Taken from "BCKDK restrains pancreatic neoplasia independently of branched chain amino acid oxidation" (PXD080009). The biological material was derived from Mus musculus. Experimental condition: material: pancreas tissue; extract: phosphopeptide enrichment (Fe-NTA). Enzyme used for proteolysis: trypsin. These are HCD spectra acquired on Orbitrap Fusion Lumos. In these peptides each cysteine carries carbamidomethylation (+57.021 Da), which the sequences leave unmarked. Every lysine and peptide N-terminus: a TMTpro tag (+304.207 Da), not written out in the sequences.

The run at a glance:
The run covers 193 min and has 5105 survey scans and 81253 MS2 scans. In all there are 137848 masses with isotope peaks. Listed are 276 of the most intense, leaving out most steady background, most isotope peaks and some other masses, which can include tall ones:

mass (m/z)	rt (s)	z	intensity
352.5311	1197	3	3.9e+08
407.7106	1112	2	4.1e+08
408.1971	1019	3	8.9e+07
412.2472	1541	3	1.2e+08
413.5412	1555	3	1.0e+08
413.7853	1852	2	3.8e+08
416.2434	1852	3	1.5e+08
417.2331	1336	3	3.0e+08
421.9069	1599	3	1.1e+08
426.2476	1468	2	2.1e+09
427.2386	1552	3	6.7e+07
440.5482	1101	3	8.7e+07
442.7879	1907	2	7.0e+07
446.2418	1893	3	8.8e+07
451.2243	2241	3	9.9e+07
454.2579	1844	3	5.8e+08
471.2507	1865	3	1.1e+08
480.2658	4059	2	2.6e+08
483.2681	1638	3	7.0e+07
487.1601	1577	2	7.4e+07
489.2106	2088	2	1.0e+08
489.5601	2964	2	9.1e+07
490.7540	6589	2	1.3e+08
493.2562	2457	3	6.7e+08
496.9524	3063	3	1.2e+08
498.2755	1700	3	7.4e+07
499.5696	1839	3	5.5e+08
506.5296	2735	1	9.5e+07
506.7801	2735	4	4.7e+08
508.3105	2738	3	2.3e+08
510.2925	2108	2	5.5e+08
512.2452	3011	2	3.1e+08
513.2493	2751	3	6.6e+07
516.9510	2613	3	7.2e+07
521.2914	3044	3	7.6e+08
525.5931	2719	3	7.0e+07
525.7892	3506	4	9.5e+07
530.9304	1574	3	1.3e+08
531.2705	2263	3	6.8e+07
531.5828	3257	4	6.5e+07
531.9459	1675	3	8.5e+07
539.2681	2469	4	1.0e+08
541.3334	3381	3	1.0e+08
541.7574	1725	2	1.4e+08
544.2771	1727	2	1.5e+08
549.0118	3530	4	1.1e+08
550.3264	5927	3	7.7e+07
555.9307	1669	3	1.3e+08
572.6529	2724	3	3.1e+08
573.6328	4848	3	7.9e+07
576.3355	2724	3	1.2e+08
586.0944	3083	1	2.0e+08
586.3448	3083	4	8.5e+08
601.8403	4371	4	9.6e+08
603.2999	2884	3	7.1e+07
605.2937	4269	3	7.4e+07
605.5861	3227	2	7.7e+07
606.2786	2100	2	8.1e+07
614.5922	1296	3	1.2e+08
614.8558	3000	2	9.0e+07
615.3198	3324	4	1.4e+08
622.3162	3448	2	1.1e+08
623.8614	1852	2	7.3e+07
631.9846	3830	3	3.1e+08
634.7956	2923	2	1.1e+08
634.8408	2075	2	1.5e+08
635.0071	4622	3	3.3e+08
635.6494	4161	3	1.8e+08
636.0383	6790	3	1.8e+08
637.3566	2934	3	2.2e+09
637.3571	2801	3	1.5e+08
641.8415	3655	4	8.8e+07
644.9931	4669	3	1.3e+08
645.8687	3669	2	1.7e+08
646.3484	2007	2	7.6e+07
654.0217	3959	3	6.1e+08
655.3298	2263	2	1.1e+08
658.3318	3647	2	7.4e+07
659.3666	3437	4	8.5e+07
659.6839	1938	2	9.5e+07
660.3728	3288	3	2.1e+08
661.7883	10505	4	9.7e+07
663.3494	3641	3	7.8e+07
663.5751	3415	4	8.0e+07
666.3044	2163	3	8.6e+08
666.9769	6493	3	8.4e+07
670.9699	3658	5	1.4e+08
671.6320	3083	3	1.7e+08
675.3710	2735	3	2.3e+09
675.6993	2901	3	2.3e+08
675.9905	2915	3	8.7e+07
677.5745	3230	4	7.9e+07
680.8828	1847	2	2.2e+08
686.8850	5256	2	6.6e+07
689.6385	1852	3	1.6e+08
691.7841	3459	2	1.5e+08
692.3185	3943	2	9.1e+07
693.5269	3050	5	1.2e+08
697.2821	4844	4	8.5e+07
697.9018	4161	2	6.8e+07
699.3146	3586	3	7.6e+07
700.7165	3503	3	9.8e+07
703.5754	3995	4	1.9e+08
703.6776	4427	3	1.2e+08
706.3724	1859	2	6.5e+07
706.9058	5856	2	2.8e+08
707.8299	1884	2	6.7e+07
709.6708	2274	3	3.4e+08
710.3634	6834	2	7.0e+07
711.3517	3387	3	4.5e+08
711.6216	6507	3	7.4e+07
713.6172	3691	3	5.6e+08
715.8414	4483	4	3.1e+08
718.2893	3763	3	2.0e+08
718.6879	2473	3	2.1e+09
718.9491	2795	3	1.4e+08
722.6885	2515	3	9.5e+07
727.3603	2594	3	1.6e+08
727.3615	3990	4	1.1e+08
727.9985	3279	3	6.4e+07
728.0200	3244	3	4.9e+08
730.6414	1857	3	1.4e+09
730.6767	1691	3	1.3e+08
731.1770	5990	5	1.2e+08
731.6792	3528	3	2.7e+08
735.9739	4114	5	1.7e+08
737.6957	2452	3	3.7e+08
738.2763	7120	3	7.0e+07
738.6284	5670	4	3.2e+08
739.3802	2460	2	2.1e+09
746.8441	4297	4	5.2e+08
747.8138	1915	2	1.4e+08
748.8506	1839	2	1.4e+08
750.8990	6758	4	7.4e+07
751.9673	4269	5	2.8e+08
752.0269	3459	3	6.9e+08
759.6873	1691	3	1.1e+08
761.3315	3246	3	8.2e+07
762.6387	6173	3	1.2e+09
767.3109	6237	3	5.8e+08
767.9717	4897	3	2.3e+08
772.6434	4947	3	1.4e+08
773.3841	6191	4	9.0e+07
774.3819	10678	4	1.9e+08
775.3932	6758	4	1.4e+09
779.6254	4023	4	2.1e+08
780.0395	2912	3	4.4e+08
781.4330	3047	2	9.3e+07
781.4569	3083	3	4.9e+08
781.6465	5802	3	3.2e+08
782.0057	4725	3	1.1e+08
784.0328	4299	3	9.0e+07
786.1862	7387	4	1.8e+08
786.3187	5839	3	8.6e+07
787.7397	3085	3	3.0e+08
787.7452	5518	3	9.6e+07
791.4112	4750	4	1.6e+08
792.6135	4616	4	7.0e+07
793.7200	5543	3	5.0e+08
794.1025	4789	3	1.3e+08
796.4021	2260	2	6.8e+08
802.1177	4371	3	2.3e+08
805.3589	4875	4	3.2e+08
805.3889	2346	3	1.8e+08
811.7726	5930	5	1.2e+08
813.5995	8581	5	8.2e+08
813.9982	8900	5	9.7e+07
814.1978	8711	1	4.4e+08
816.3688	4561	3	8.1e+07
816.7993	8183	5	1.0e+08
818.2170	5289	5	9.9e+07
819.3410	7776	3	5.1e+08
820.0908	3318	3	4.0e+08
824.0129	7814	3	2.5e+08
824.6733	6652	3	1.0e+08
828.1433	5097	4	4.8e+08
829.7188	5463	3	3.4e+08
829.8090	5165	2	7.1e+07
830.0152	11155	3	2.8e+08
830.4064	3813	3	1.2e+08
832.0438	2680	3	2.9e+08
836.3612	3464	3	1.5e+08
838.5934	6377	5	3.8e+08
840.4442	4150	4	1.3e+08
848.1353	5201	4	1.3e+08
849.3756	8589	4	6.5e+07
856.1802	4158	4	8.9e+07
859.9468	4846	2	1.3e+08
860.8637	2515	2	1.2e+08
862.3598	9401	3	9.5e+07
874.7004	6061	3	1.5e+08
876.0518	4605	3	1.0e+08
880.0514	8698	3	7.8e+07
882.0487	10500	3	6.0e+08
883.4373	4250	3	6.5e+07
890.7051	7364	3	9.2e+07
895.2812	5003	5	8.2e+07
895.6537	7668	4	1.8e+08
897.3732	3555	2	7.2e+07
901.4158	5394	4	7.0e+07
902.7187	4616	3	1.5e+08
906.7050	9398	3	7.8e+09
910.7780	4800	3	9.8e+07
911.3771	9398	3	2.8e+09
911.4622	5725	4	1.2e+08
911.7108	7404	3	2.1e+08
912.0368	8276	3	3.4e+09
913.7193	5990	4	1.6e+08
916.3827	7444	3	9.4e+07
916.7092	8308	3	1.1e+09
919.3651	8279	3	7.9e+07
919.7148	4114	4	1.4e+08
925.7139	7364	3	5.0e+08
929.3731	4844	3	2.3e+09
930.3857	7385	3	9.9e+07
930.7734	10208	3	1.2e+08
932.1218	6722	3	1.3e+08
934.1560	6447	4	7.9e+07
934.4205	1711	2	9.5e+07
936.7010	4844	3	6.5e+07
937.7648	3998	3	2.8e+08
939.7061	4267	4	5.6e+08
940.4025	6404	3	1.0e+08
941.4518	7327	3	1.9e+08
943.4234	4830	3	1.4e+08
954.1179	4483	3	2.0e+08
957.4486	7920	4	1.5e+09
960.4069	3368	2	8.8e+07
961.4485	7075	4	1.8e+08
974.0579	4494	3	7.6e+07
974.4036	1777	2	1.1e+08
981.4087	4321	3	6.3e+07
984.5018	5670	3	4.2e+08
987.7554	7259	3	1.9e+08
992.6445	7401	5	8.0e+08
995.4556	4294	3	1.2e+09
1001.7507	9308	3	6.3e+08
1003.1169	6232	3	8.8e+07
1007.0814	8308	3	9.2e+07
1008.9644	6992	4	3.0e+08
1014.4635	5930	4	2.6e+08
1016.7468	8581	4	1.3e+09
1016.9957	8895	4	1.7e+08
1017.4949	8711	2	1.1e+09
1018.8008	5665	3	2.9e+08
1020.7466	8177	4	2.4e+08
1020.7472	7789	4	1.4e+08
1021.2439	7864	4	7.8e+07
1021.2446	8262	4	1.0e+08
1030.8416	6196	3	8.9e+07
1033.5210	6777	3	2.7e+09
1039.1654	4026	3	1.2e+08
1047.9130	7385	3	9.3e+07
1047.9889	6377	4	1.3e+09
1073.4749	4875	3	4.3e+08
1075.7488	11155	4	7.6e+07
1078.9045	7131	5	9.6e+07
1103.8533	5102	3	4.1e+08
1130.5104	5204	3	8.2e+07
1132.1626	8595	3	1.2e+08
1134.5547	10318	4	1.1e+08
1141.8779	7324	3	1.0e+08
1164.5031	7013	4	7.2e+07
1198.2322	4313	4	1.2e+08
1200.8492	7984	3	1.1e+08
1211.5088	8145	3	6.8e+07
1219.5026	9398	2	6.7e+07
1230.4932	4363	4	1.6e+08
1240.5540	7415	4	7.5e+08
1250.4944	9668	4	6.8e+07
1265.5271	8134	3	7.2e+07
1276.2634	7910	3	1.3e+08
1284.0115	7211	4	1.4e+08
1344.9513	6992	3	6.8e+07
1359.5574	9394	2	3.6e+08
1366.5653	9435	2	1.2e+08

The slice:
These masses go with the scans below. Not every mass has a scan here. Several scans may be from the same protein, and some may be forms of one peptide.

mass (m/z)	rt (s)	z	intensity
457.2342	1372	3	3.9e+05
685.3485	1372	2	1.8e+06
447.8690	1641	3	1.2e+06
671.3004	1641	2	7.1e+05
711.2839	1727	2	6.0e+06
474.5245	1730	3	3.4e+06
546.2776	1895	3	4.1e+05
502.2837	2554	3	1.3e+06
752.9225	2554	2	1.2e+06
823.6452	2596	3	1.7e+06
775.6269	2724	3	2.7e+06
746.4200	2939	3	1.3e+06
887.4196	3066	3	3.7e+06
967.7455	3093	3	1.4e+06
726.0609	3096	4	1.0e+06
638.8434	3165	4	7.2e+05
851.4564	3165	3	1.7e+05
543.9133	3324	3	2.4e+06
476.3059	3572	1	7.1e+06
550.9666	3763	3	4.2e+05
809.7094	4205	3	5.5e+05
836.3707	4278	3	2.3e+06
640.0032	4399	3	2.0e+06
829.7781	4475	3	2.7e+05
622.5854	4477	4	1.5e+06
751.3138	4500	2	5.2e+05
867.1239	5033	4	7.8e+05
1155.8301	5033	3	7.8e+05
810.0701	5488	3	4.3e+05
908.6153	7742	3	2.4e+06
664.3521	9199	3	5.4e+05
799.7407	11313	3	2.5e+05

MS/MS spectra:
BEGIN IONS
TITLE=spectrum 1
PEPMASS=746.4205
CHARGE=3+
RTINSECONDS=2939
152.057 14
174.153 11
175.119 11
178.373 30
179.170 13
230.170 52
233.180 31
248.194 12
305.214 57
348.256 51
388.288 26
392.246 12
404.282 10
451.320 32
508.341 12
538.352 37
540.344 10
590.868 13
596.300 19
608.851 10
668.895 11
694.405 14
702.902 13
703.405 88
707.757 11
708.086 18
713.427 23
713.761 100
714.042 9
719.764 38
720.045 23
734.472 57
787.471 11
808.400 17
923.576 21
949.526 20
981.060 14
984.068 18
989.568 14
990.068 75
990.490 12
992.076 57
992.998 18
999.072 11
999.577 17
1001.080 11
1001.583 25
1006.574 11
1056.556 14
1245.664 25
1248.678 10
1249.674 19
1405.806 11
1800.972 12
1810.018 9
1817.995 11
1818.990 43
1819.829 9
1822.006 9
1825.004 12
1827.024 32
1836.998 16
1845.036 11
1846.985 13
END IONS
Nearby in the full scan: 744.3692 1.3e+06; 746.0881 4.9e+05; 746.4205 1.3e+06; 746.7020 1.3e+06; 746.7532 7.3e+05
Call: KADREQS(+79.97)PVSK, probability 99%
From: Peptidyl-prolyl cis-trans isomerase G (Ppig, A2AR02)
Assignments:
- 305.21: intact tag
- 451.32: y1
- 538.35: y2
- 540.34: b4^2
- 608.85: y8-H3PO4^2
- 668.90: b6^2
- 703.41: b7-H3PO4^2
- 713.76: p-H3PO4^3
- 734.47: y4
- 923.58: b3
- 1405.81: b7-H3PO4

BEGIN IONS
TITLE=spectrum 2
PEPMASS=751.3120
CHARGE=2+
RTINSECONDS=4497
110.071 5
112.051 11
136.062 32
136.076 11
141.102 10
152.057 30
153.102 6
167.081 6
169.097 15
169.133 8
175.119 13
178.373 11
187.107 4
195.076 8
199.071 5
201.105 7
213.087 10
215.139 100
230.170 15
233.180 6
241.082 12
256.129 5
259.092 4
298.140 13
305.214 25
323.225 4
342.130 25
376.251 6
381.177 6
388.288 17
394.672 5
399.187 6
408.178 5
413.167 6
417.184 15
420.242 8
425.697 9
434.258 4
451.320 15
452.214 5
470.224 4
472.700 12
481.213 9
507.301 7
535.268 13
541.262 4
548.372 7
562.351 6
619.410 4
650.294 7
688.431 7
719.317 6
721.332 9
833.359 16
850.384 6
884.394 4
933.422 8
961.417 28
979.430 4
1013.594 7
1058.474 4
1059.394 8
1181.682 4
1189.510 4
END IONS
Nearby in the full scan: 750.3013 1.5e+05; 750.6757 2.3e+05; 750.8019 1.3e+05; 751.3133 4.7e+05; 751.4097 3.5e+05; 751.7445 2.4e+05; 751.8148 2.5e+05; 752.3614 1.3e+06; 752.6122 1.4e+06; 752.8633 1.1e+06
Call: unknown

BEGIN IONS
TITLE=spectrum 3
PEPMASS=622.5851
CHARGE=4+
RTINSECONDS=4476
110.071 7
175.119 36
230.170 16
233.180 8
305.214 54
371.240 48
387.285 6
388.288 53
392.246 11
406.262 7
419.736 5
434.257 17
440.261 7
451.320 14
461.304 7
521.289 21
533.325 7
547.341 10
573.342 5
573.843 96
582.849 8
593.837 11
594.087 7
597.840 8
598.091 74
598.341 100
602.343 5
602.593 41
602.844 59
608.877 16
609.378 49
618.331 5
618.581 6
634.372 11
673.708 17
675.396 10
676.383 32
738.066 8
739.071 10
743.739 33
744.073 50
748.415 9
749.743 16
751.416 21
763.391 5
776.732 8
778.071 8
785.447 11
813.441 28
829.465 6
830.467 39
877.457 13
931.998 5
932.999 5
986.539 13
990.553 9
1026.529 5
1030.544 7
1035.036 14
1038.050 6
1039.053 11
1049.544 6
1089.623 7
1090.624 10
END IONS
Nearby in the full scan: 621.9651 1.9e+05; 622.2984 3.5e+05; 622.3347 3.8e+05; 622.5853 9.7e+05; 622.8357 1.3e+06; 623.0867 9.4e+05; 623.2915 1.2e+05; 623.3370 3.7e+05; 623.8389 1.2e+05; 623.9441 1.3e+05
Call: SELNEIKENQRS(+79.97)PVR, probability 99%
From: Peptidyl-prolyl cis-trans isomerase G (Ppig, A2AR02)
Assignments:
- 175.12: y1
- 305.21: intact tag
- 371.24: y3
- 392.25: b1
- 419.74: y7-H3PO4^2
- 440.26: y4-H3PO4
- 521.29: b2
- 598.09: p-H3PO4^4
- 598.34: p-H3PO4^4 isotope
- 618.33: p-NH3^4
- 618.58: p-NH3^4 isotope
- 634.37: b3
- 748.42: b4
- 877.46: b5

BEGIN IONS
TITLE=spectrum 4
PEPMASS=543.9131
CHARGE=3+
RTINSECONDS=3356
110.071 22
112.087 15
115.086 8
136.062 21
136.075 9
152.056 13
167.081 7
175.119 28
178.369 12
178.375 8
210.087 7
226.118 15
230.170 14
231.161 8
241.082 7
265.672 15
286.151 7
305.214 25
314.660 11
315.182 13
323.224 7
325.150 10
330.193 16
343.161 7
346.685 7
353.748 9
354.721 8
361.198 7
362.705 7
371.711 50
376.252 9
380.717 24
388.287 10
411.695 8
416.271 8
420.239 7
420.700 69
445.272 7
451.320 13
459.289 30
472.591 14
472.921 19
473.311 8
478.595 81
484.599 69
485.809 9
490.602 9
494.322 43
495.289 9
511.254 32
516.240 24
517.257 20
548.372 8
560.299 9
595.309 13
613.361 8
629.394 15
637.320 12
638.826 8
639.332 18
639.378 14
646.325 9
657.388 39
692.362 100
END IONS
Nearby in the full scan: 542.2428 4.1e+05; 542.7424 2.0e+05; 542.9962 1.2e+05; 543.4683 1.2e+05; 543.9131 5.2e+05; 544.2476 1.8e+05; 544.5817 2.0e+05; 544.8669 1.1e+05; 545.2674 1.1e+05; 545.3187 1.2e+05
Call: RS(+79.97)ET(+79.97)PPHWR, probability 99%
From: Peptidyl-prolyl cis-trans isomerase G (Ppig, A2AR02)
Assignments:
- 110.07: imm. H
- 112.09: imm. R-NH3
- 175.12: y1
- 231.16: b1^2
- 265.67: b2-H3PO4^2
- 305.21: intact tag
- 314.66: b2^2
- 330.19: b3-H3PO4^2
- 346.69: y5^2
- 361.20: y2
- 420.70: b4-H3PO4^2
- 511.25: p-H3PO4^3
- 595.31: y4
- 692.36: y5

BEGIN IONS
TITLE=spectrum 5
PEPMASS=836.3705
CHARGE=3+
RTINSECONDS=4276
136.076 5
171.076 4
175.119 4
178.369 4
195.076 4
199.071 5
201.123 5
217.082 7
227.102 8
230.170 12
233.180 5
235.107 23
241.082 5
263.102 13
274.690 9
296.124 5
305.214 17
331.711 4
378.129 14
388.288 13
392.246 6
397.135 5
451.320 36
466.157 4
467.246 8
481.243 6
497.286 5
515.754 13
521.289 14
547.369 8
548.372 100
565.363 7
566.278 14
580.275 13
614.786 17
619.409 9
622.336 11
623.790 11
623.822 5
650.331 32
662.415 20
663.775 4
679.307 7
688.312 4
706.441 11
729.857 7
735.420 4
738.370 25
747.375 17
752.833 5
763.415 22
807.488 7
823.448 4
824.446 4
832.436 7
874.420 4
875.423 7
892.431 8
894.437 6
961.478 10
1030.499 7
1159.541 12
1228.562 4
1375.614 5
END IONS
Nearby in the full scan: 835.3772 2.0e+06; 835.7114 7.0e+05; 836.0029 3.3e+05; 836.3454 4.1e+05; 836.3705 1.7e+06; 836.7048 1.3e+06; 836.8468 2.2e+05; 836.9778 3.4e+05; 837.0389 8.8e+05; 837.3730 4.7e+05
Call: SEEIS(+79.97)ES(+79.97)ESEETSAPK, probability 50%; alternatively SEEIS(+79.97)ESES(+79.97)EETSAPK, probability 45%
From: Atrophin-1 (Atn1, O35126)
Assignments, taking the likeliest candidate:
- 274.69: y2^2
- 305.21: intact tag
- 392.25: b1
- 451.32: y1
- 521.29: b2
- 548.37: y2
- 619.41: y3
- 622.34: a3
- 650.33: b3
- 706.44: y4
- 735.42: a4
- 763.42: b4
- 807.49: y5
- 832.44: b5-H3PO4
- 961.48: b6-H3PO4

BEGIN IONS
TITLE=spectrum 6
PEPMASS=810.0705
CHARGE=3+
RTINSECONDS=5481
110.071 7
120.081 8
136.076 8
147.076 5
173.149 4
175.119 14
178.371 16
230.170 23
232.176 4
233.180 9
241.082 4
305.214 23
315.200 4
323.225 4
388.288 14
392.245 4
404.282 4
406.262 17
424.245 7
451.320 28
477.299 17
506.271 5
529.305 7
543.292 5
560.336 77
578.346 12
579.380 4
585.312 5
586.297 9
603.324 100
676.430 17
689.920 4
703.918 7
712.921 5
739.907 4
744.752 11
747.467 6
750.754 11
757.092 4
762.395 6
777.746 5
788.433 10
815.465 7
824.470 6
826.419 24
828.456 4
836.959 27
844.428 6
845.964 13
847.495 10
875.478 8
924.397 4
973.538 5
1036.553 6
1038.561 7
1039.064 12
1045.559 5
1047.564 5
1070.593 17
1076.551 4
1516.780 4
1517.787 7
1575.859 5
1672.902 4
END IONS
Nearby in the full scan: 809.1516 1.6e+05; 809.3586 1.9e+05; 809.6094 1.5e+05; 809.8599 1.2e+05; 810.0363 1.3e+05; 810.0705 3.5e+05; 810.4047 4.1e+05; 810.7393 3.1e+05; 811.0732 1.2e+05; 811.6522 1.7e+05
Call: TAT(+79.97)PPGYKPGS(+79.97)PPSFR, probability 99%
From: Atrophin-1 (Atn1, O35126)
Assignments:
- 120.08: imm. F
- 136.08: imm. Y
- 175.12: y1
- 305.21: intact tag
- 406.26: b1
- 477.30: b2
- 506.27: y4
- 560.34: b3-H3PO4
- 585.31: y5-H2O
- 586.30: y5-NH3
- 603.32: y5
- 703.92: b8-H3PO4^2
- 739.91: y11-H3PO4^2
- 788.43: y12-H3PO4^2
- 826.42: y8-H3PO4
- 836.96: y13-H3PO4^2
- 847.50: int(PPGYK)
- 924.40: y8
- 1575.86: y12-H3PO4
- 1672.90: y13-H3PO4

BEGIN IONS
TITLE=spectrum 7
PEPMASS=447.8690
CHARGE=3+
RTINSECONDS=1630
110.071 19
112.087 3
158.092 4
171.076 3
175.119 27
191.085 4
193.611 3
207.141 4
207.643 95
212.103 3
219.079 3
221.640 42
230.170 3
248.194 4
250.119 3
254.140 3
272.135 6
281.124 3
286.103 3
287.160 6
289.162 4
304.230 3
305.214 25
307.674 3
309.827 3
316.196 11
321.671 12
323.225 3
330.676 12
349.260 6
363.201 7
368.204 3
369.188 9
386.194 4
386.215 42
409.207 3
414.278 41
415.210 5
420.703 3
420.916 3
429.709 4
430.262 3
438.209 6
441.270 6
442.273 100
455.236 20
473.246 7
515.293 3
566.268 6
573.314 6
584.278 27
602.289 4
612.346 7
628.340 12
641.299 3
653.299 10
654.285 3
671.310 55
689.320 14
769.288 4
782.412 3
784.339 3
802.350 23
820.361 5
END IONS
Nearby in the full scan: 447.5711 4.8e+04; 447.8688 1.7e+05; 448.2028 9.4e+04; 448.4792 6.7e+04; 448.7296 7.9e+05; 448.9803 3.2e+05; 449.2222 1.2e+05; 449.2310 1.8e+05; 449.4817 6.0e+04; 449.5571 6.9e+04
Call: HMS(+79.97)ESPNR, probability 85%; alternatively HMSES(+79.97)PNR, probability 15%
From: Peptidyl-prolyl cis-trans isomerase G (Ppig, A2AR02)
Assignments, taking the likeliest candidate:
- 110.07: imm. H
- 112.09: imm. R-NH3
- 158.09: y1-NH3
- 175.12: y1
- 193.61: y3^2
- 212.10: int(PN)
- 221.64: b1^2
- 272.14: y2-NH3
- 287.16: b2^2
- 289.16: y2
- 305.21: intact tag
- 321.67: b3-H3PO4^2
- 368.20: y3-H2O
- 369.19: y3-NH3
- 386.19: b4-H3PO4^2
- 386.22: y3
- 414.28: a1
- 415.21: p-H3PO4^3
- 429.71: b5-H3PO4^2
- 442.27: b1
- 455.24: y4-H2O
- 473.25: y4
- 573.31: b2
- 584.28: y5-H2O
- 602.29: y5
- 671.31: y6-H3PO4
- 769.29: y6
- 802.35: y7-H3PO4

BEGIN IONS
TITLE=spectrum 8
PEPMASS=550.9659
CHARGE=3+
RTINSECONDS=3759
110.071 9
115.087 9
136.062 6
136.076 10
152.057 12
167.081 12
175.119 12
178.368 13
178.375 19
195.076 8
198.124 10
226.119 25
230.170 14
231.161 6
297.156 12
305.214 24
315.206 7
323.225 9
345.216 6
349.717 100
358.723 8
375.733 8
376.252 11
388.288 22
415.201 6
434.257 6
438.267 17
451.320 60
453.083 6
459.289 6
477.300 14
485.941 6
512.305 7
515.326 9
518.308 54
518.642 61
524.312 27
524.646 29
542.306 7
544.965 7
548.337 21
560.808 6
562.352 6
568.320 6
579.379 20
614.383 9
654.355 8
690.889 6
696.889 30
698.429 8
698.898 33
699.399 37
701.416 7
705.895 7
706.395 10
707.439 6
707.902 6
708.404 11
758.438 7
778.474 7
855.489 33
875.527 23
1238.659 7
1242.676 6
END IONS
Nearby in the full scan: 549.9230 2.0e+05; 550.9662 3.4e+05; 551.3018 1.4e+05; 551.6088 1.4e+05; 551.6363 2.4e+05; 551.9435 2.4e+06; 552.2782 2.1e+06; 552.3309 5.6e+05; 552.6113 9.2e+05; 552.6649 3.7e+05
Call: RAPS(+79.97)PGSYK, probability 99%
From: Atrophin-1 (Atn1, O35126)
Assignments:
- 136.08: imm. Y
- 231.16: b1^2
- 305.21: intact tag
- 315.21: b3^2
- 349.72: b4-H3PO4^2
- 451.32: y1
- 515.33: b2-NH3
- 518.31: p-H3PO4^3
- 518.64: p-H3PO4^3 isotope
- 544.97: p-H2O^3
- 614.38: y2
- 698.43: b4-H3PO4
- 701.42: y3
- 758.44: y4
- 855.49: y5

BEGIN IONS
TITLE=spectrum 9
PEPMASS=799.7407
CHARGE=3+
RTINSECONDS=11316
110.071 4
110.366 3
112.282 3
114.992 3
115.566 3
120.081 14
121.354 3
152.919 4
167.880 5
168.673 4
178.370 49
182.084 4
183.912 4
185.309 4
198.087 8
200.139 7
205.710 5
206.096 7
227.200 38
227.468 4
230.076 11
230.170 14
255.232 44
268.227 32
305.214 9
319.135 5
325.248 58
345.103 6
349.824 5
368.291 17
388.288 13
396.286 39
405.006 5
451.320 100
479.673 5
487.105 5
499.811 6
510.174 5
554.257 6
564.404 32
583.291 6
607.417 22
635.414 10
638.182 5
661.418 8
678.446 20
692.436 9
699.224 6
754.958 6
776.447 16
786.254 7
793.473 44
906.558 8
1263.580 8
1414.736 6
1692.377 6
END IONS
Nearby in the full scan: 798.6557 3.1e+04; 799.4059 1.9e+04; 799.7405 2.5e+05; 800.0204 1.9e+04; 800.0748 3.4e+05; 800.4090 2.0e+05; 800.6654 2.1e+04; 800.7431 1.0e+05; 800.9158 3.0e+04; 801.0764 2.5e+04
Call: unidentified

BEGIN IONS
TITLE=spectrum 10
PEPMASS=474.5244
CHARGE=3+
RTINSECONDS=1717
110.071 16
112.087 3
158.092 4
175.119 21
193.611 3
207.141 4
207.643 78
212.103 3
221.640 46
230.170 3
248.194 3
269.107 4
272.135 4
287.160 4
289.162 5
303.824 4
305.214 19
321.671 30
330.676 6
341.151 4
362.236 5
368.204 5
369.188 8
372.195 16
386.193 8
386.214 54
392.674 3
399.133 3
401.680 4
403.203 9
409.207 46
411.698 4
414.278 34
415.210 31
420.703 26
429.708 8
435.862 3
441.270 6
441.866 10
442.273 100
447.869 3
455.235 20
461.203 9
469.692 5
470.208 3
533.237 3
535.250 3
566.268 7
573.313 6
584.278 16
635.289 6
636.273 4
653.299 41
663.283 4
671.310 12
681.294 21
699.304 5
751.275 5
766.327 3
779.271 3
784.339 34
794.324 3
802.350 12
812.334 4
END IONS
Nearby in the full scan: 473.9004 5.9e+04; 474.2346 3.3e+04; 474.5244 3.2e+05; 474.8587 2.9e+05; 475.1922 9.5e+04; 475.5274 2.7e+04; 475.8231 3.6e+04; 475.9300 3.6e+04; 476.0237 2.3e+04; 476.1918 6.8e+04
Against scan 7, the neutral mass is about 79.97 Da heavier. The peaks in common include that scan's b1, b1^2, b2, b2^2, y1, y2, y3 and y3^2.
Call: HMS(+79.97)ES(+79.97)PNR, probability 99%
From: Peptidyl-prolyl cis-trans isomerase G (Ppig, A2AR02)
Assignments:
- 110.07: imm. H
- 112.09: imm. R-NH3
- 158.09: y1-NH3
- 175.12: y1
- 193.61: y3^2
- 212.10: int(PN)
- 221.64: b1^2
- 272.14: y2-NH3
- 287.16: b2^2
- 289.16: y2
- 305.21: intact tag
- 321.67: b3-H3PO4^2
- 368.20: y3-H2O
- 369.19: y3-NH3
- 386.19: b4-H3PO4^2
- 386.21: y3
- 414.28: a1
- 441.87: p-H3PO4^3
- 442.27: b1
- 455.24: y4-H3PO4
- 469.69: b5-H3PO4^2
- 573.31: b2
- 584.28: y5-H3PO4
- 751.28: y6-H3PO4

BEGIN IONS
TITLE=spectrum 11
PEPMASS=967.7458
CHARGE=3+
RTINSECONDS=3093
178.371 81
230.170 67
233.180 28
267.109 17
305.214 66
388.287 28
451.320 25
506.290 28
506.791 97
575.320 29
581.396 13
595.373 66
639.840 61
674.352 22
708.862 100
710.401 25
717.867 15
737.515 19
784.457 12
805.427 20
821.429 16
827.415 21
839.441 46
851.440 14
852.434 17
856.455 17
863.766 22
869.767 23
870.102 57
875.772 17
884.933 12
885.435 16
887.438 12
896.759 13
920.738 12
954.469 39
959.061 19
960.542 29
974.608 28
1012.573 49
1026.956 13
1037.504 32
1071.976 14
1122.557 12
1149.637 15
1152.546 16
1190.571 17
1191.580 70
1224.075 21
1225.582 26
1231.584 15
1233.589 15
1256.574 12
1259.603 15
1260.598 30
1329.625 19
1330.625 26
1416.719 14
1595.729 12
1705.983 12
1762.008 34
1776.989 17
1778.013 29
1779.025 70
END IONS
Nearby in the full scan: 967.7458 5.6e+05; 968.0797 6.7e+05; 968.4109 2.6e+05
Call: KCDHES(+79.97)S(+79.97)PGT(+79.97)DEDKSG, probability 99%
From: Peptidyl-prolyl cis-trans isomerase G (Ppig, A2AR02)
Assignments:
- 305.21: intact tag
- 506.79: b3^2
- 575.32: b4^2
- 595.37: y3
- 639.84: b5^2
- 674.35: b6-H3PO4^2
- 710.40: y4
- 737.52: b1
- 821.43: y5-H2O
- 839.44: y5
- 954.47: y6
- 1012.57: b3
- 1037.50: y7-H3PO4
- 1149.64: b4
- 1191.58: y9-H3PO4

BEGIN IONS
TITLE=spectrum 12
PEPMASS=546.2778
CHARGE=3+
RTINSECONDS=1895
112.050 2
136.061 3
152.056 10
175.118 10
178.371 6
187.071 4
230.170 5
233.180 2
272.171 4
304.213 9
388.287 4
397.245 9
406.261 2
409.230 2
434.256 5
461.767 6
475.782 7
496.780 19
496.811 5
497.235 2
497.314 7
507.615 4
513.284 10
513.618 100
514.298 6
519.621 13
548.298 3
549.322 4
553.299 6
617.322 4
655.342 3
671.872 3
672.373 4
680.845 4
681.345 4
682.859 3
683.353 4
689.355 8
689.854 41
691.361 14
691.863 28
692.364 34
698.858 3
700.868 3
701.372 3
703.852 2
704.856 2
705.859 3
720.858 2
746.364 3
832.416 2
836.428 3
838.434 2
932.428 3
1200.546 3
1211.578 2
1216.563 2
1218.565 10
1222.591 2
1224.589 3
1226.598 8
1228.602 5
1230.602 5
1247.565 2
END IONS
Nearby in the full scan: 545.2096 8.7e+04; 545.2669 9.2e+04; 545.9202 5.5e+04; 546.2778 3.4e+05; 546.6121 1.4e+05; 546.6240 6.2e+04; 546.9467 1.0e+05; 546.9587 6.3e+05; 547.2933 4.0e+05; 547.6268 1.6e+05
Call: ENS(+79.97)EGEKR, probability 99%
From: Peptidyl-prolyl cis-trans isomerase G (Ppig, A2AR02)
Assignments:
- 175.12: y1
- 304.21: y2^2
- 397.25: y4^2
- 406.26: a1
- 434.26: b1
- 461.77: y5^2
- 513.62: p-H3PO4^3
- 548.30: b2
- 553.30: y7-H3PO4^2
- 617.32: b3-H3PO4
- 746.36: b4-H3PO4
- 932.43: b6-H3PO4

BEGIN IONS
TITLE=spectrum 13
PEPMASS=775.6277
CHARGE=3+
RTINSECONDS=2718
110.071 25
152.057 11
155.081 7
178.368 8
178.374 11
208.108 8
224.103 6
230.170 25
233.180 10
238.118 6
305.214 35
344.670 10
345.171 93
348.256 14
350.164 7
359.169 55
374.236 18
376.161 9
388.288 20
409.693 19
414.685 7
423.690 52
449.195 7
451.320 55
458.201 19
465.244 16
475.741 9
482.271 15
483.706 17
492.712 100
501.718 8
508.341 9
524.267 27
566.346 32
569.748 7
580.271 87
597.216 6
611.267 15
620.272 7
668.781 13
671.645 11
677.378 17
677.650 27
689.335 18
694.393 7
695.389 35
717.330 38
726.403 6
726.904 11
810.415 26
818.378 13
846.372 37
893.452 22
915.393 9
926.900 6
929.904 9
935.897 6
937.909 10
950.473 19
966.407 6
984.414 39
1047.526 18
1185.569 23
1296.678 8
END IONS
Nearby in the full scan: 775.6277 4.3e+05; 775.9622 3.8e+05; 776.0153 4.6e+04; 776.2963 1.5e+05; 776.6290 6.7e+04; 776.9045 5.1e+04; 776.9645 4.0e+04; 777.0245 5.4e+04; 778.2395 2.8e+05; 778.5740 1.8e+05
Call: CDHES(+79.97)S(+79.97)PGT(+79.97)DEDK, probability 99%
From: Peptidyl-prolyl cis-trans isomerase G (Ppig, A2AR02)
Assignments:
- 110.07: imm. H
- 155.08: int(PG)
- 305.21: intact tag
- 350.16: b3-H2O^2
- 359.17: b3^2
- 414.69: b4-H2O^2
- 423.69: b4^2
- 451.32: y1
- 458.20: b5-H3PO4^2
- 465.24: b1
- 475.74: y6-H3PO4^2
- 524.27: y7-H3PO4^2
- 566.35: y2
- 580.27: b2
- 677.38: y3-H2O
- 689.34: a3
- 695.39: y3
- 717.33: b3
- 810.42: y4
- 818.38: a4
- 846.37: b4
- 893.45: y5-H3PO4
- 915.39: b5-H3PO4
- 950.47: y6-H3PO4
- 1047.53: y7-H3PO4

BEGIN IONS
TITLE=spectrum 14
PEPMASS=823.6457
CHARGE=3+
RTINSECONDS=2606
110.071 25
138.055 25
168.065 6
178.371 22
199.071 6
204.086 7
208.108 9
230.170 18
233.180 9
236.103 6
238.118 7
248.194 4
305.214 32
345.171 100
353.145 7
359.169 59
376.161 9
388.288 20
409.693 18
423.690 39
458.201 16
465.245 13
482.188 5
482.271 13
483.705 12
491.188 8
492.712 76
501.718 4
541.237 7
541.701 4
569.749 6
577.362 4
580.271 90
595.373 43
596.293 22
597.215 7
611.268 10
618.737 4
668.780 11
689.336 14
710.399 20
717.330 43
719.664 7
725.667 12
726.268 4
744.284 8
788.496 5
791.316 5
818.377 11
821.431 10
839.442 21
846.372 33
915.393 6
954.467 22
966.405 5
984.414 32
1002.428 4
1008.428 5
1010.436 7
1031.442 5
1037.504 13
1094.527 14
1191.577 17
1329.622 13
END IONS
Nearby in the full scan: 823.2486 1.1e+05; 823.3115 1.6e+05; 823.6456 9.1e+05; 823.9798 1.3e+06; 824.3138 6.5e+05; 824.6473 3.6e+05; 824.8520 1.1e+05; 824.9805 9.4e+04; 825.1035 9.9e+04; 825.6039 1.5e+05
Relative to scan 13, the neutral mass is about 144.05 Da heavier. The peaks in common include scan 13's b1, b2, b3, b3^2, b4 and b4^2. Shifted by that mass: that scan's y1 to 595.37 (y3 here), y2 to 710.40 (y4 here), y3 to 839.44 (y5 here), y4 to 954.47 (y6 here).
Call: CDHES(+79.97)S(+79.97)PGT(+79.97)DEDKSG, probability 99%
From: Peptidyl-prolyl cis-trans isomerase G (Ppig, A2AR02)
Assignments:
- 110.07: imm. H
- 305.21: intact tag
- 359.17: b3^2
- 423.69: b4^2
- 458.20: b5-H3PO4^2
- 465.25: b1
- 541.70: b6-H3PO4^2
- 577.36: y3-H2O
- 580.27: b2
- 595.37: y3
- 596.29: y9-H3PO4^2
- 618.74: b8-H3PO4^2
- 689.34: a3
- 710.40: y4
- 717.33: b3
- 818.38: a4
- 821.43: y5-H2O
- 839.44: y5
- 846.37: b4
- 915.39: b5-H3PO4
- 954.47: y6
- 1037.50: y7-H3PO4
- 1094.53: y8-H3PO4
- 1191.58: y9-H3PO4

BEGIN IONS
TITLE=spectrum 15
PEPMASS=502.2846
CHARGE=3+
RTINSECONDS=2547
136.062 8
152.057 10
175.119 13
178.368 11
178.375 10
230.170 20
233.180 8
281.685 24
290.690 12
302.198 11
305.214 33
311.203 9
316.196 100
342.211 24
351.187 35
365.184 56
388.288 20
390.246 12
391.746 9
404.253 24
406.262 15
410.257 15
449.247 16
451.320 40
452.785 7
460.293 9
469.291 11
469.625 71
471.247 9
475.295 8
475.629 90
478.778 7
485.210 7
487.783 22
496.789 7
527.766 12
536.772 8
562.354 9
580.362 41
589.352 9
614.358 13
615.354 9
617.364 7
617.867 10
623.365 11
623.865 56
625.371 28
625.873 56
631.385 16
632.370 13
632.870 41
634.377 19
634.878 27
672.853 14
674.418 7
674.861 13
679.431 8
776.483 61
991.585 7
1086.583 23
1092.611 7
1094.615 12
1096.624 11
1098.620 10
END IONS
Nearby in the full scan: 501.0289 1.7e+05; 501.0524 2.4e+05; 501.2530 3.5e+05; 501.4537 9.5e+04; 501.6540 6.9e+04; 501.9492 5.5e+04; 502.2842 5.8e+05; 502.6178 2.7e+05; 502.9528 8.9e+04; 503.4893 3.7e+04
Call: TRS(+79.97)PVEK, probability 99%
From: Peptidyl-prolyl cis-trans isomerase G (Ppig, A2AR02)
Assignments:
- 281.69: b2^2
- 305.21: intact tag
- 316.20: b3-H3PO4^2
- 365.18: b3^2
- 406.26: b1
- 451.32: y1
- 469.63: p-H3PO4^3
- 478.78: b6-H3PO4^2
- 527.77: b6^2
- 562.35: y2-H2O
- 580.36: y2
- 631.39: b3-H3PO4
- 679.43: y3
- 776.48: y4

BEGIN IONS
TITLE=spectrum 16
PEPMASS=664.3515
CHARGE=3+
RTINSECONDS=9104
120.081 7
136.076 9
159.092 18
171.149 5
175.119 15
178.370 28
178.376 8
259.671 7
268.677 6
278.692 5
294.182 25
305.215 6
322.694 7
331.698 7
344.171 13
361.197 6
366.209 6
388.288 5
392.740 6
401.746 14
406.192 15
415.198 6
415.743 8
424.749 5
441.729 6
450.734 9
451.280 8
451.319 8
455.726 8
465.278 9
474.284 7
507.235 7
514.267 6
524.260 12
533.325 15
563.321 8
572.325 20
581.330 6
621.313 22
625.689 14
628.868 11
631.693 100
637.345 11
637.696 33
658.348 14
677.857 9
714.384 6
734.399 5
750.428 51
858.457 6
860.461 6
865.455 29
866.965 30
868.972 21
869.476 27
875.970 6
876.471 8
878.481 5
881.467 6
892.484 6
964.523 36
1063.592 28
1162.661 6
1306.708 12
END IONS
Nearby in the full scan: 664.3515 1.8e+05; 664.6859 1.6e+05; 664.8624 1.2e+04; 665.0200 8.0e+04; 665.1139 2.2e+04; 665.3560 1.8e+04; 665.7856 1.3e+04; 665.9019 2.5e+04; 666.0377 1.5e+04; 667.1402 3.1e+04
Call: RGS(+79.97)GSVVVDLLYWR, probability 98%
From: Isoform B of Reticulon-4 (Rtn4, Q99P72-5)
Assignments:
- 136.08: imm. Y
- 159.09: imm. W
- 175.12: y1
- 259.67: b2^2
- 294.18: b3-H3PO4^2
- 305.22: intact tag
- 322.69: b4-H3PO4^2
- 344.17: y2-NH3
- 361.20: y2
- 366.21: b5-H3PO4^2
- 406.19: b5-H2O^2
- 415.20: b5^2
- 415.74: b6-H3PO4^2
- 455.73: b6-H2O^2
- 465.28: b7-H3PO4^2
- 507.24: y3-NH3
- 514.27: b7^2
- 524.26: y3
- 572.33: b9-H3PO4^2
- 621.31: b9^2
- 628.87: b10-H3PO4^2
- 631.69: p-H3PO4^3
- 637.35: y4
- 658.35: p-H2O^3
- 677.86: b10^2
- 734.40: b11^2
- 750.43: y5
- 865.46: y6
- 964.52: y7
- 1063.59: y8
- 1162.66: y9
- 1306.71: y11

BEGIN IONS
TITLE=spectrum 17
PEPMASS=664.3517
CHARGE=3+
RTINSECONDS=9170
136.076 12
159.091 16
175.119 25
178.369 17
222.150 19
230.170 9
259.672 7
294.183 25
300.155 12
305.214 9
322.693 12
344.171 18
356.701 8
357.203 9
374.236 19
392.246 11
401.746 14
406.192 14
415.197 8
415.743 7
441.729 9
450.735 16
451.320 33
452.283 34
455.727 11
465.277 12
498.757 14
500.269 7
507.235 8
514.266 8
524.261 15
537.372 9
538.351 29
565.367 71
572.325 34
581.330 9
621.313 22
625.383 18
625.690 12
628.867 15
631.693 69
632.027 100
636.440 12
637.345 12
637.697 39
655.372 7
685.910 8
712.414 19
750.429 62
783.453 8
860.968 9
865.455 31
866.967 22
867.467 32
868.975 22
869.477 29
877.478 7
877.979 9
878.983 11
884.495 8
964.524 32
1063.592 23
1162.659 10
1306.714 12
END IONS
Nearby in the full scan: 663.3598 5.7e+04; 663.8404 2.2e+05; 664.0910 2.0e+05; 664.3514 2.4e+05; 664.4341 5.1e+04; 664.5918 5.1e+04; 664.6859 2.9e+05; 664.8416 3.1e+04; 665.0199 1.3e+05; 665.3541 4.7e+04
Same precursor as scan 16. Recurring here: scan 16's y3, y4, y5, y6, y7, y8, y9 and y11.
Call: RGS(+79.97)GSVVVDLLYWR, probability 99%
From: Isoform B of Reticulon-4 (Rtn4, Q99P72-5)
Assignments:
- 136.08: imm. Y
- 159.09: imm. W
- 175.12: y1
- 259.67: b2^2
- 294.18: b3-H3PO4^2
- 305.21: intact tag
- 322.69: b4-H3PO4^2
- 344.17: y2-NH3
- 406.19: b5-H2O^2
- 415.20: b5^2
- 415.74: b6-H3PO4^2
- 455.73: b6-H2O^2
- 465.28: b7-H3PO4^2
- 507.24: y3-NH3
- 514.27: b7^2
- 524.26: y3
- 572.33: b9-H3PO4^2
- 621.31: b9^2
- 628.87: b10-H3PO4^2
- 631.69: p-H3PO4^3
- 632.03: p-H3PO4^3 isotope
- 637.35: y4
- 750.43: y5
- 865.46: y6
- 964.52: y7
- 1063.59: y8
- 1162.66: y9
- 1306.71: y11

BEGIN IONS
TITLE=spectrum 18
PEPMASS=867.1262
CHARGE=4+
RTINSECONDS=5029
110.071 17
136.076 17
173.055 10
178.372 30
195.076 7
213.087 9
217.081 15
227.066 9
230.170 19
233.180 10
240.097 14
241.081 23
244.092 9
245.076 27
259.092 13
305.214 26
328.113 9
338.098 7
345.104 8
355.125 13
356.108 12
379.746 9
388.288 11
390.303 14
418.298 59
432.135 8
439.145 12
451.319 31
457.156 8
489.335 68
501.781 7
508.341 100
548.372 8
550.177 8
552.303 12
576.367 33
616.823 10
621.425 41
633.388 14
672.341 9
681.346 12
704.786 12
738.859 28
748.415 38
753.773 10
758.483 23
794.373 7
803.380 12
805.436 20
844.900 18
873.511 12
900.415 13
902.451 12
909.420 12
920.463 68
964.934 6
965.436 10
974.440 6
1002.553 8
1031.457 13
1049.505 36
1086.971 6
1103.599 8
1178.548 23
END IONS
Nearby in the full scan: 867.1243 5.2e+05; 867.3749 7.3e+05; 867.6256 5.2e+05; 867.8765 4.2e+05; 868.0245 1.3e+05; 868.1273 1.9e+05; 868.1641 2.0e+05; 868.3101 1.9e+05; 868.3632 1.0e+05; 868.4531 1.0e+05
Call: LASGDGDEEQDEET(+79.97)EDEETEDHLGK, probability 99%
From: Probable ATP-dependent RNA helicase DDX10 (Ddx10, Q80Y44)
Assignments:
- 110.07: imm. H
- 173.06: int(GD)
- 217.08: int(DE-CO)
- 227.07: int(DE-H2O)
- 241.08: int(EE-H2O)
- 244.09: int(QD)
- 245.08: int(DE)
- 259.09: int(EE)
- 305.21: intact tag
- 345.10: int(GDGD)
- 379.75: y4^2
- 390.30: a1
- 418.30: b1
- 451.32: y1
- 489.34: b2
- 501.78: y6^2
- 508.34: y2
- 548.37: a3
- 552.30: y7^2
- 576.37: b3
- 616.82: y8^2
- 621.43: y3
- 633.39: b4
- 672.34: y9-H2O^2
- 681.35: y9^2
- 738.86: y10^2
- 748.42: b5
- 758.48: y4
- 794.37: y11-H2O^2
- 803.38: y11^2
- 805.44: b6
- 844.90: y12-H3PO4^2
- 873.51: y5
- 902.45: b7-H2O
- 909.42: y13-H3PO4^2
- 920.46: b7
- 1002.55: y6
- 1031.46: y15-H3PO4^2
- 1049.51: b8
- 1103.60: y7
- 1178.55: b9

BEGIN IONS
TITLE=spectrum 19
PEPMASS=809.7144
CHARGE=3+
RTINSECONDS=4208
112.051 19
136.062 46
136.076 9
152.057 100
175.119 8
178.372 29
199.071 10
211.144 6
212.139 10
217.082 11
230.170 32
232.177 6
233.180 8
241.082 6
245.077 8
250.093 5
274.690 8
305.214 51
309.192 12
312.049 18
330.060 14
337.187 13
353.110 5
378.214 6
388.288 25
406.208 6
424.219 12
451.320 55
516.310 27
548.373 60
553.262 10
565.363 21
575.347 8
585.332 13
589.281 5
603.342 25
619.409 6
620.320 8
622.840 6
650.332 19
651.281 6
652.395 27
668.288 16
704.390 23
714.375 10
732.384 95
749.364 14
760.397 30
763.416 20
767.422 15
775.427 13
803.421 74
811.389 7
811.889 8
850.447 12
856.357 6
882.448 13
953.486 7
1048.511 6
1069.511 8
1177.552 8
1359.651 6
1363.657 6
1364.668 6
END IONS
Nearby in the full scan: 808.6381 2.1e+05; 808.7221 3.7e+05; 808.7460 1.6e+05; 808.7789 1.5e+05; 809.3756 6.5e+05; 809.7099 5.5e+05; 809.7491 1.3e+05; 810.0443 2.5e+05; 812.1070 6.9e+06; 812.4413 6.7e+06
Call: SEEISES(+79.97)ESEETSAPK, probability 80%; alternatively SEEIS(+79.97)ESESEETSAPK, probability 5%; alternatively SEEISESESEETS(+79.97)APK, probability 5%
From: Atrophin-1 (Atn1, O35126)
Assignments, taking the likeliest candidate:
- 274.69: y2^2
- 305.21: intact tag
- 451.32: y1
- 548.37: y2
- 619.41: y3
- 650.33: b3
- 763.42: b4
- 850.45: b5
- 1048.51: b7-H3PO4
- 1177.55: b8-H3PO4

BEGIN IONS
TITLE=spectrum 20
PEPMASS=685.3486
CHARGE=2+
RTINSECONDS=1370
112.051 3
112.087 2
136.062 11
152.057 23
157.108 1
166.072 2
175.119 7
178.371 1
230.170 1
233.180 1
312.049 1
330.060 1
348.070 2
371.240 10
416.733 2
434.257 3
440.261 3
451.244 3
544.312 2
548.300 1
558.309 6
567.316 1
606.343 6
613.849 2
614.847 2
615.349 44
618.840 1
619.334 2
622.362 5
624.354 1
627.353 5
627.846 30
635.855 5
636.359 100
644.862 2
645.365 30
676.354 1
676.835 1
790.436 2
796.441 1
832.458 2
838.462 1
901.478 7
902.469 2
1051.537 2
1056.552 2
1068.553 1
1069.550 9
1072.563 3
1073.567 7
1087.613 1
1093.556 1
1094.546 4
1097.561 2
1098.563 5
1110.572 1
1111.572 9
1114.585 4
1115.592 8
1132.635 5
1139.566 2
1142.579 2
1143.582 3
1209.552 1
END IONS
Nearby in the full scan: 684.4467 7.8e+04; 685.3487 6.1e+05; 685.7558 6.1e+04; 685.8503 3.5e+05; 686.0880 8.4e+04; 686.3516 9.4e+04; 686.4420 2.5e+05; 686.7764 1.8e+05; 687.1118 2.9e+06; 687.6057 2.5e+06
Call: ENQRS(+79.97)PVR, probability 99%
From: Peptidyl-prolyl cis-trans isomerase G (Ppig, A2AR02)
Assignments:
- 112.09: imm. R-NH3
- 157.11: y1-H2O
- 175.12: y1
- 371.24: y3
- 416.73: b4^2
- 434.26: b1
- 440.26: y4-H3PO4
- 451.24: b5-H3PO4^2
- 548.30: b2
- 636.36: p-H3PO4^2
- 676.35: b3
- 676.84: p-NH3^2
- 832.46: b4
- 838.46: y7-H3PO4
- 901.48: b5-H3PO4

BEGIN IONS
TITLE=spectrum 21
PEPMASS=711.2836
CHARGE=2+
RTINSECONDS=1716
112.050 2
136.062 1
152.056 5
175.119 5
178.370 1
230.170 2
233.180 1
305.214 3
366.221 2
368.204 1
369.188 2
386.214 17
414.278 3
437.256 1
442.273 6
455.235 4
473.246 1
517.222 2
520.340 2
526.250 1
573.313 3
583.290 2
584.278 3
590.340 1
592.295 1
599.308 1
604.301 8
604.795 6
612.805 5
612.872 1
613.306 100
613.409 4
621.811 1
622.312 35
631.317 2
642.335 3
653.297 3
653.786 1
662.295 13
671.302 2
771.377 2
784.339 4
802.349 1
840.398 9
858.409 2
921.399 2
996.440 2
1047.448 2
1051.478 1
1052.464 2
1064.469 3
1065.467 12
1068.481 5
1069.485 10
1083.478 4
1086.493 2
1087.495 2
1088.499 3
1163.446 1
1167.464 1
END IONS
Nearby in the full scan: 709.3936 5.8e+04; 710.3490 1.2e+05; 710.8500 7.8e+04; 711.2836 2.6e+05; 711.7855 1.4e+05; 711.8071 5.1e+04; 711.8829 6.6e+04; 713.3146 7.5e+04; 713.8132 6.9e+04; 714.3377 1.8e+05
The same neutral mass as scan 10, at another charge and at about the same time. Recurring here: that scan's b1, b2, y1 and y3.
Call: HMS(+79.97)ES(+79.97)PNR, probability 99%
From: Peptidyl-prolyl cis-trans isomerase G (Ppig, A2AR02)
Assignments:
- 175.12: y1
- 305.21: intact tag
- 368.20: y3-H2O
- 369.19: y3-NH3
- 386.21: y3
- 414.28: a1
- 442.27: b1
- 455.24: y4-H3PO4
- 573.31: b2
- 584.28: y5-H3PO4
- 642.34: b3-H3PO4
- 662.30: p-H3PO4^2
- 771.38: b4-H3PO4

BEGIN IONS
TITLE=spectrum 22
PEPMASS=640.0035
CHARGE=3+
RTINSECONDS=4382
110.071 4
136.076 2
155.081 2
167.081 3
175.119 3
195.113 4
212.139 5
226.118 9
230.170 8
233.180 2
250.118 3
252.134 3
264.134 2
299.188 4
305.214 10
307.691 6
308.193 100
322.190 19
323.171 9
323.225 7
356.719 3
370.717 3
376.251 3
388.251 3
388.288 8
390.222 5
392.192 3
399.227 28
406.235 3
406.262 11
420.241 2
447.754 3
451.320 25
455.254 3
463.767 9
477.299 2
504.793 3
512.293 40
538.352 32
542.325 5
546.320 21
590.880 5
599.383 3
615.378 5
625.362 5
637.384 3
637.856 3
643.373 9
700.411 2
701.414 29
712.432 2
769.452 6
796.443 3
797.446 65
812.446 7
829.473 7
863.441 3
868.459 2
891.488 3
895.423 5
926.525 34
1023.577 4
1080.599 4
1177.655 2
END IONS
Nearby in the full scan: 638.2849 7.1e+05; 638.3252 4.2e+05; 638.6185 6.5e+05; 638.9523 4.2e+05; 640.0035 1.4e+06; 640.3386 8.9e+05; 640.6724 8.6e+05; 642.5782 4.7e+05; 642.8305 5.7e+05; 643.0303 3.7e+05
Call: TAS(+79.97)PPGPPQYSK, probability 99%
From: Atrophin-1 (Atn1, O35126)
Assignments:
- 136.08: imm. Y
- 155.08: int(PG)
- 195.11: int(PP)
- 226.12: int(PQ)
- 252.13: int(PPG)
- 305.21: intact tag
- 323.17: int(PPQ)
- 406.24: y4-H2O^2
- 406.26: b1
- 451.32: y1
- 455.25: y5-NH3^2
- 463.77: y5^2
- 477.30: b2
- 512.29: y6^2
- 538.35: y2
- 546.32: b3-H3PO4
- 637.86: y9^2
- 643.37: b4-H3PO4
- 701.41: y3
- 797.45: b6-H3PO4
- 812.45: y4-NH3
- 829.47: y4
- 895.42: b6
- 926.53: y5
- 1023.58: y6
- 1080.60: y7
- 1177.66: y8

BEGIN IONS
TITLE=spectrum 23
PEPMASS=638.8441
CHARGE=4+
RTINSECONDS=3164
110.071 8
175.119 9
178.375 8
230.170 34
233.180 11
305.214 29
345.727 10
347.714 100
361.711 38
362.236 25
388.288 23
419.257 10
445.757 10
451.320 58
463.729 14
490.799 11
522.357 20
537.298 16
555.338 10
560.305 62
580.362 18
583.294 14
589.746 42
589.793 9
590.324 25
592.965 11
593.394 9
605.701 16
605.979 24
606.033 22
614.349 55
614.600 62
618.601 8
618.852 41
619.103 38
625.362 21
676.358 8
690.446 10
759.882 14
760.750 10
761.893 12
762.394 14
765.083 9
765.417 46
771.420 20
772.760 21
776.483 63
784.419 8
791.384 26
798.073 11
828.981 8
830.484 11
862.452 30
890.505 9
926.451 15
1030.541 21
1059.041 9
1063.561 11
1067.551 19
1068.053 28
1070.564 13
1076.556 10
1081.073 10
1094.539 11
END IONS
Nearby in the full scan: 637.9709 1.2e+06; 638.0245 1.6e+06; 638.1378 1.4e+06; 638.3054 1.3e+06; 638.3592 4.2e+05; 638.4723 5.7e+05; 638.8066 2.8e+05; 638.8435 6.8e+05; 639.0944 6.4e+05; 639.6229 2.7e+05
Compared with scan 15, the neutral mass is about 1047.52 Da heavier. The peaks in common include scan 15's y1, y2 and y4.
Call: NQEDEKTRS(+79.97)PVEK, probability 90%; alternatively NQEDEKT(+79.97)RSPVEK, probability 5%
From: Peptidyl-prolyl cis-trans isomerase G (Ppig, A2AR02)
Assignments, taking the likeliest candidate:
- 305.21: intact tag
- 419.26: b1
- 451.32: y1
- 463.73: y5-NH3^2
- 537.30: b8^3
- 580.36: y2
- 592.97: b9^3
- 614.35: p-H3PO4^4
- 614.60: p-H3PO4^4 isotope
- 676.36: b3
- 776.48: y4
- 791.38: b4
- 926.45: y5-NH3
- 1059.04: y12-NH3^2
- 1067.55: y12^2
- 1068.05: y12^2 isotope

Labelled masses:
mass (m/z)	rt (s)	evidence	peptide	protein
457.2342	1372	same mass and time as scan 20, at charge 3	ENQRS(+79.97)PVR	Ppig
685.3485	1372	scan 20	ENQRS(+79.97)PVR	Ppig
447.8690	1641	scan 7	HMS(+79.97)ESPNR (site uncertain)	Ppig
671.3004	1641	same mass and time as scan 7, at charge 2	HMS(+79.97)ESPNR (site uncertain)	Ppig
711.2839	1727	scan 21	HMS(+79.97)ES(+79.97)PNR	Ppig
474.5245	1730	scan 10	HMS(+79.97)ES(+79.97)PNR	Ppig
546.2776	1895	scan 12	ENS(+79.97)EGEKR	Ppig
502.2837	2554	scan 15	TRS(+79.97)PVEK	Ppig
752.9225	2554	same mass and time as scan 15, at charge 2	TRS(+79.97)PVEK	Ppig
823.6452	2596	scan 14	CDHES(+79.97)S(+79.97)PGT(+79.97)DEDKSG	Ppig
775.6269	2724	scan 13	CDHES(+79.97)S(+79.97)PGT(+79.97)DEDK	Ppig
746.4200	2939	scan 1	KADREQS(+79.97)PVSK	Ppig
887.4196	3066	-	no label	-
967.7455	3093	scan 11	KCDHES(+79.97)S(+79.97)PGT(+79.97)DEDKSG	Ppig
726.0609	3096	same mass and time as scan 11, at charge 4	KCDHES(+79.97)S(+79.97)PGT(+79.97)DEDKSG	Ppig
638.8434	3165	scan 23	NQEDEKTRS(+79.97)PVEK (site uncertain)	Ppig
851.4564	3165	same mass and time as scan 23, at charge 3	NQEDEKTRS(+79.97)PVEK (site uncertain)	Ppig
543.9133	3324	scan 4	RS(+79.97)ET(+79.97)PPHWR	Ppig
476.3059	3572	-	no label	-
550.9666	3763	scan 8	RAPS(+79.97)PGSYK	Atn1
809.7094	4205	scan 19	SEEISES(+79.97)ESEETSAPK (site uncertain)	Atn1
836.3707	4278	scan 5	SEEIS(+79.97)ES(+79.97)ESEETSAPK (site uncertain)	Atn1
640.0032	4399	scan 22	TAS(+79.97)PPGPPQYSK	Atn1
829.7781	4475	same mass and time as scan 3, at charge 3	SELNEIKENQRS(+79.97)PVR	Ppig
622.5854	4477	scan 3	SELNEIKENQRS(+79.97)PVR	Ppig
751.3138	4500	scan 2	no label	-
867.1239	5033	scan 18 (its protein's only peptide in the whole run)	LASGDGDEEQDEET(+79.97)EDEETEDHLGK	Ddx10 (rests on one peptide)
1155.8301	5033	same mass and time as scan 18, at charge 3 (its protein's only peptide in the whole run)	LASGDGDEEQDEET(+79.97)EDEETEDHLGK	Ddx10 (rests on one peptide)
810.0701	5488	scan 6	TAT(+79.97)PPGYKPGS(+79.97)PPSFR	Atn1
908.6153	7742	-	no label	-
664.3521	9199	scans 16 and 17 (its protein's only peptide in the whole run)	RGS(+79.97)GSVVVDLLYWR	Rtn4 (rests on one peptide)
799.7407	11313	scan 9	no label	-

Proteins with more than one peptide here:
- Scans 1, 3, 4, 7, 10, 11, 12, 13, 14, 15, 20, 21 and 23: 11 peptides of Peptidyl-prolyl cis-trans isomerase G (Ppig, A2AR02). These scans cover residues 353-361, 384-398, 409-416, 654-661, 679-689, 706-718 and 737-752 of its 752 residues.
- Scans 5, 6, 8, 19 and 22: 4 peptides of Atrophin-1 (Atn1, O35126). These scans cover residues 73-88 and 615-651 of its 1175 residues.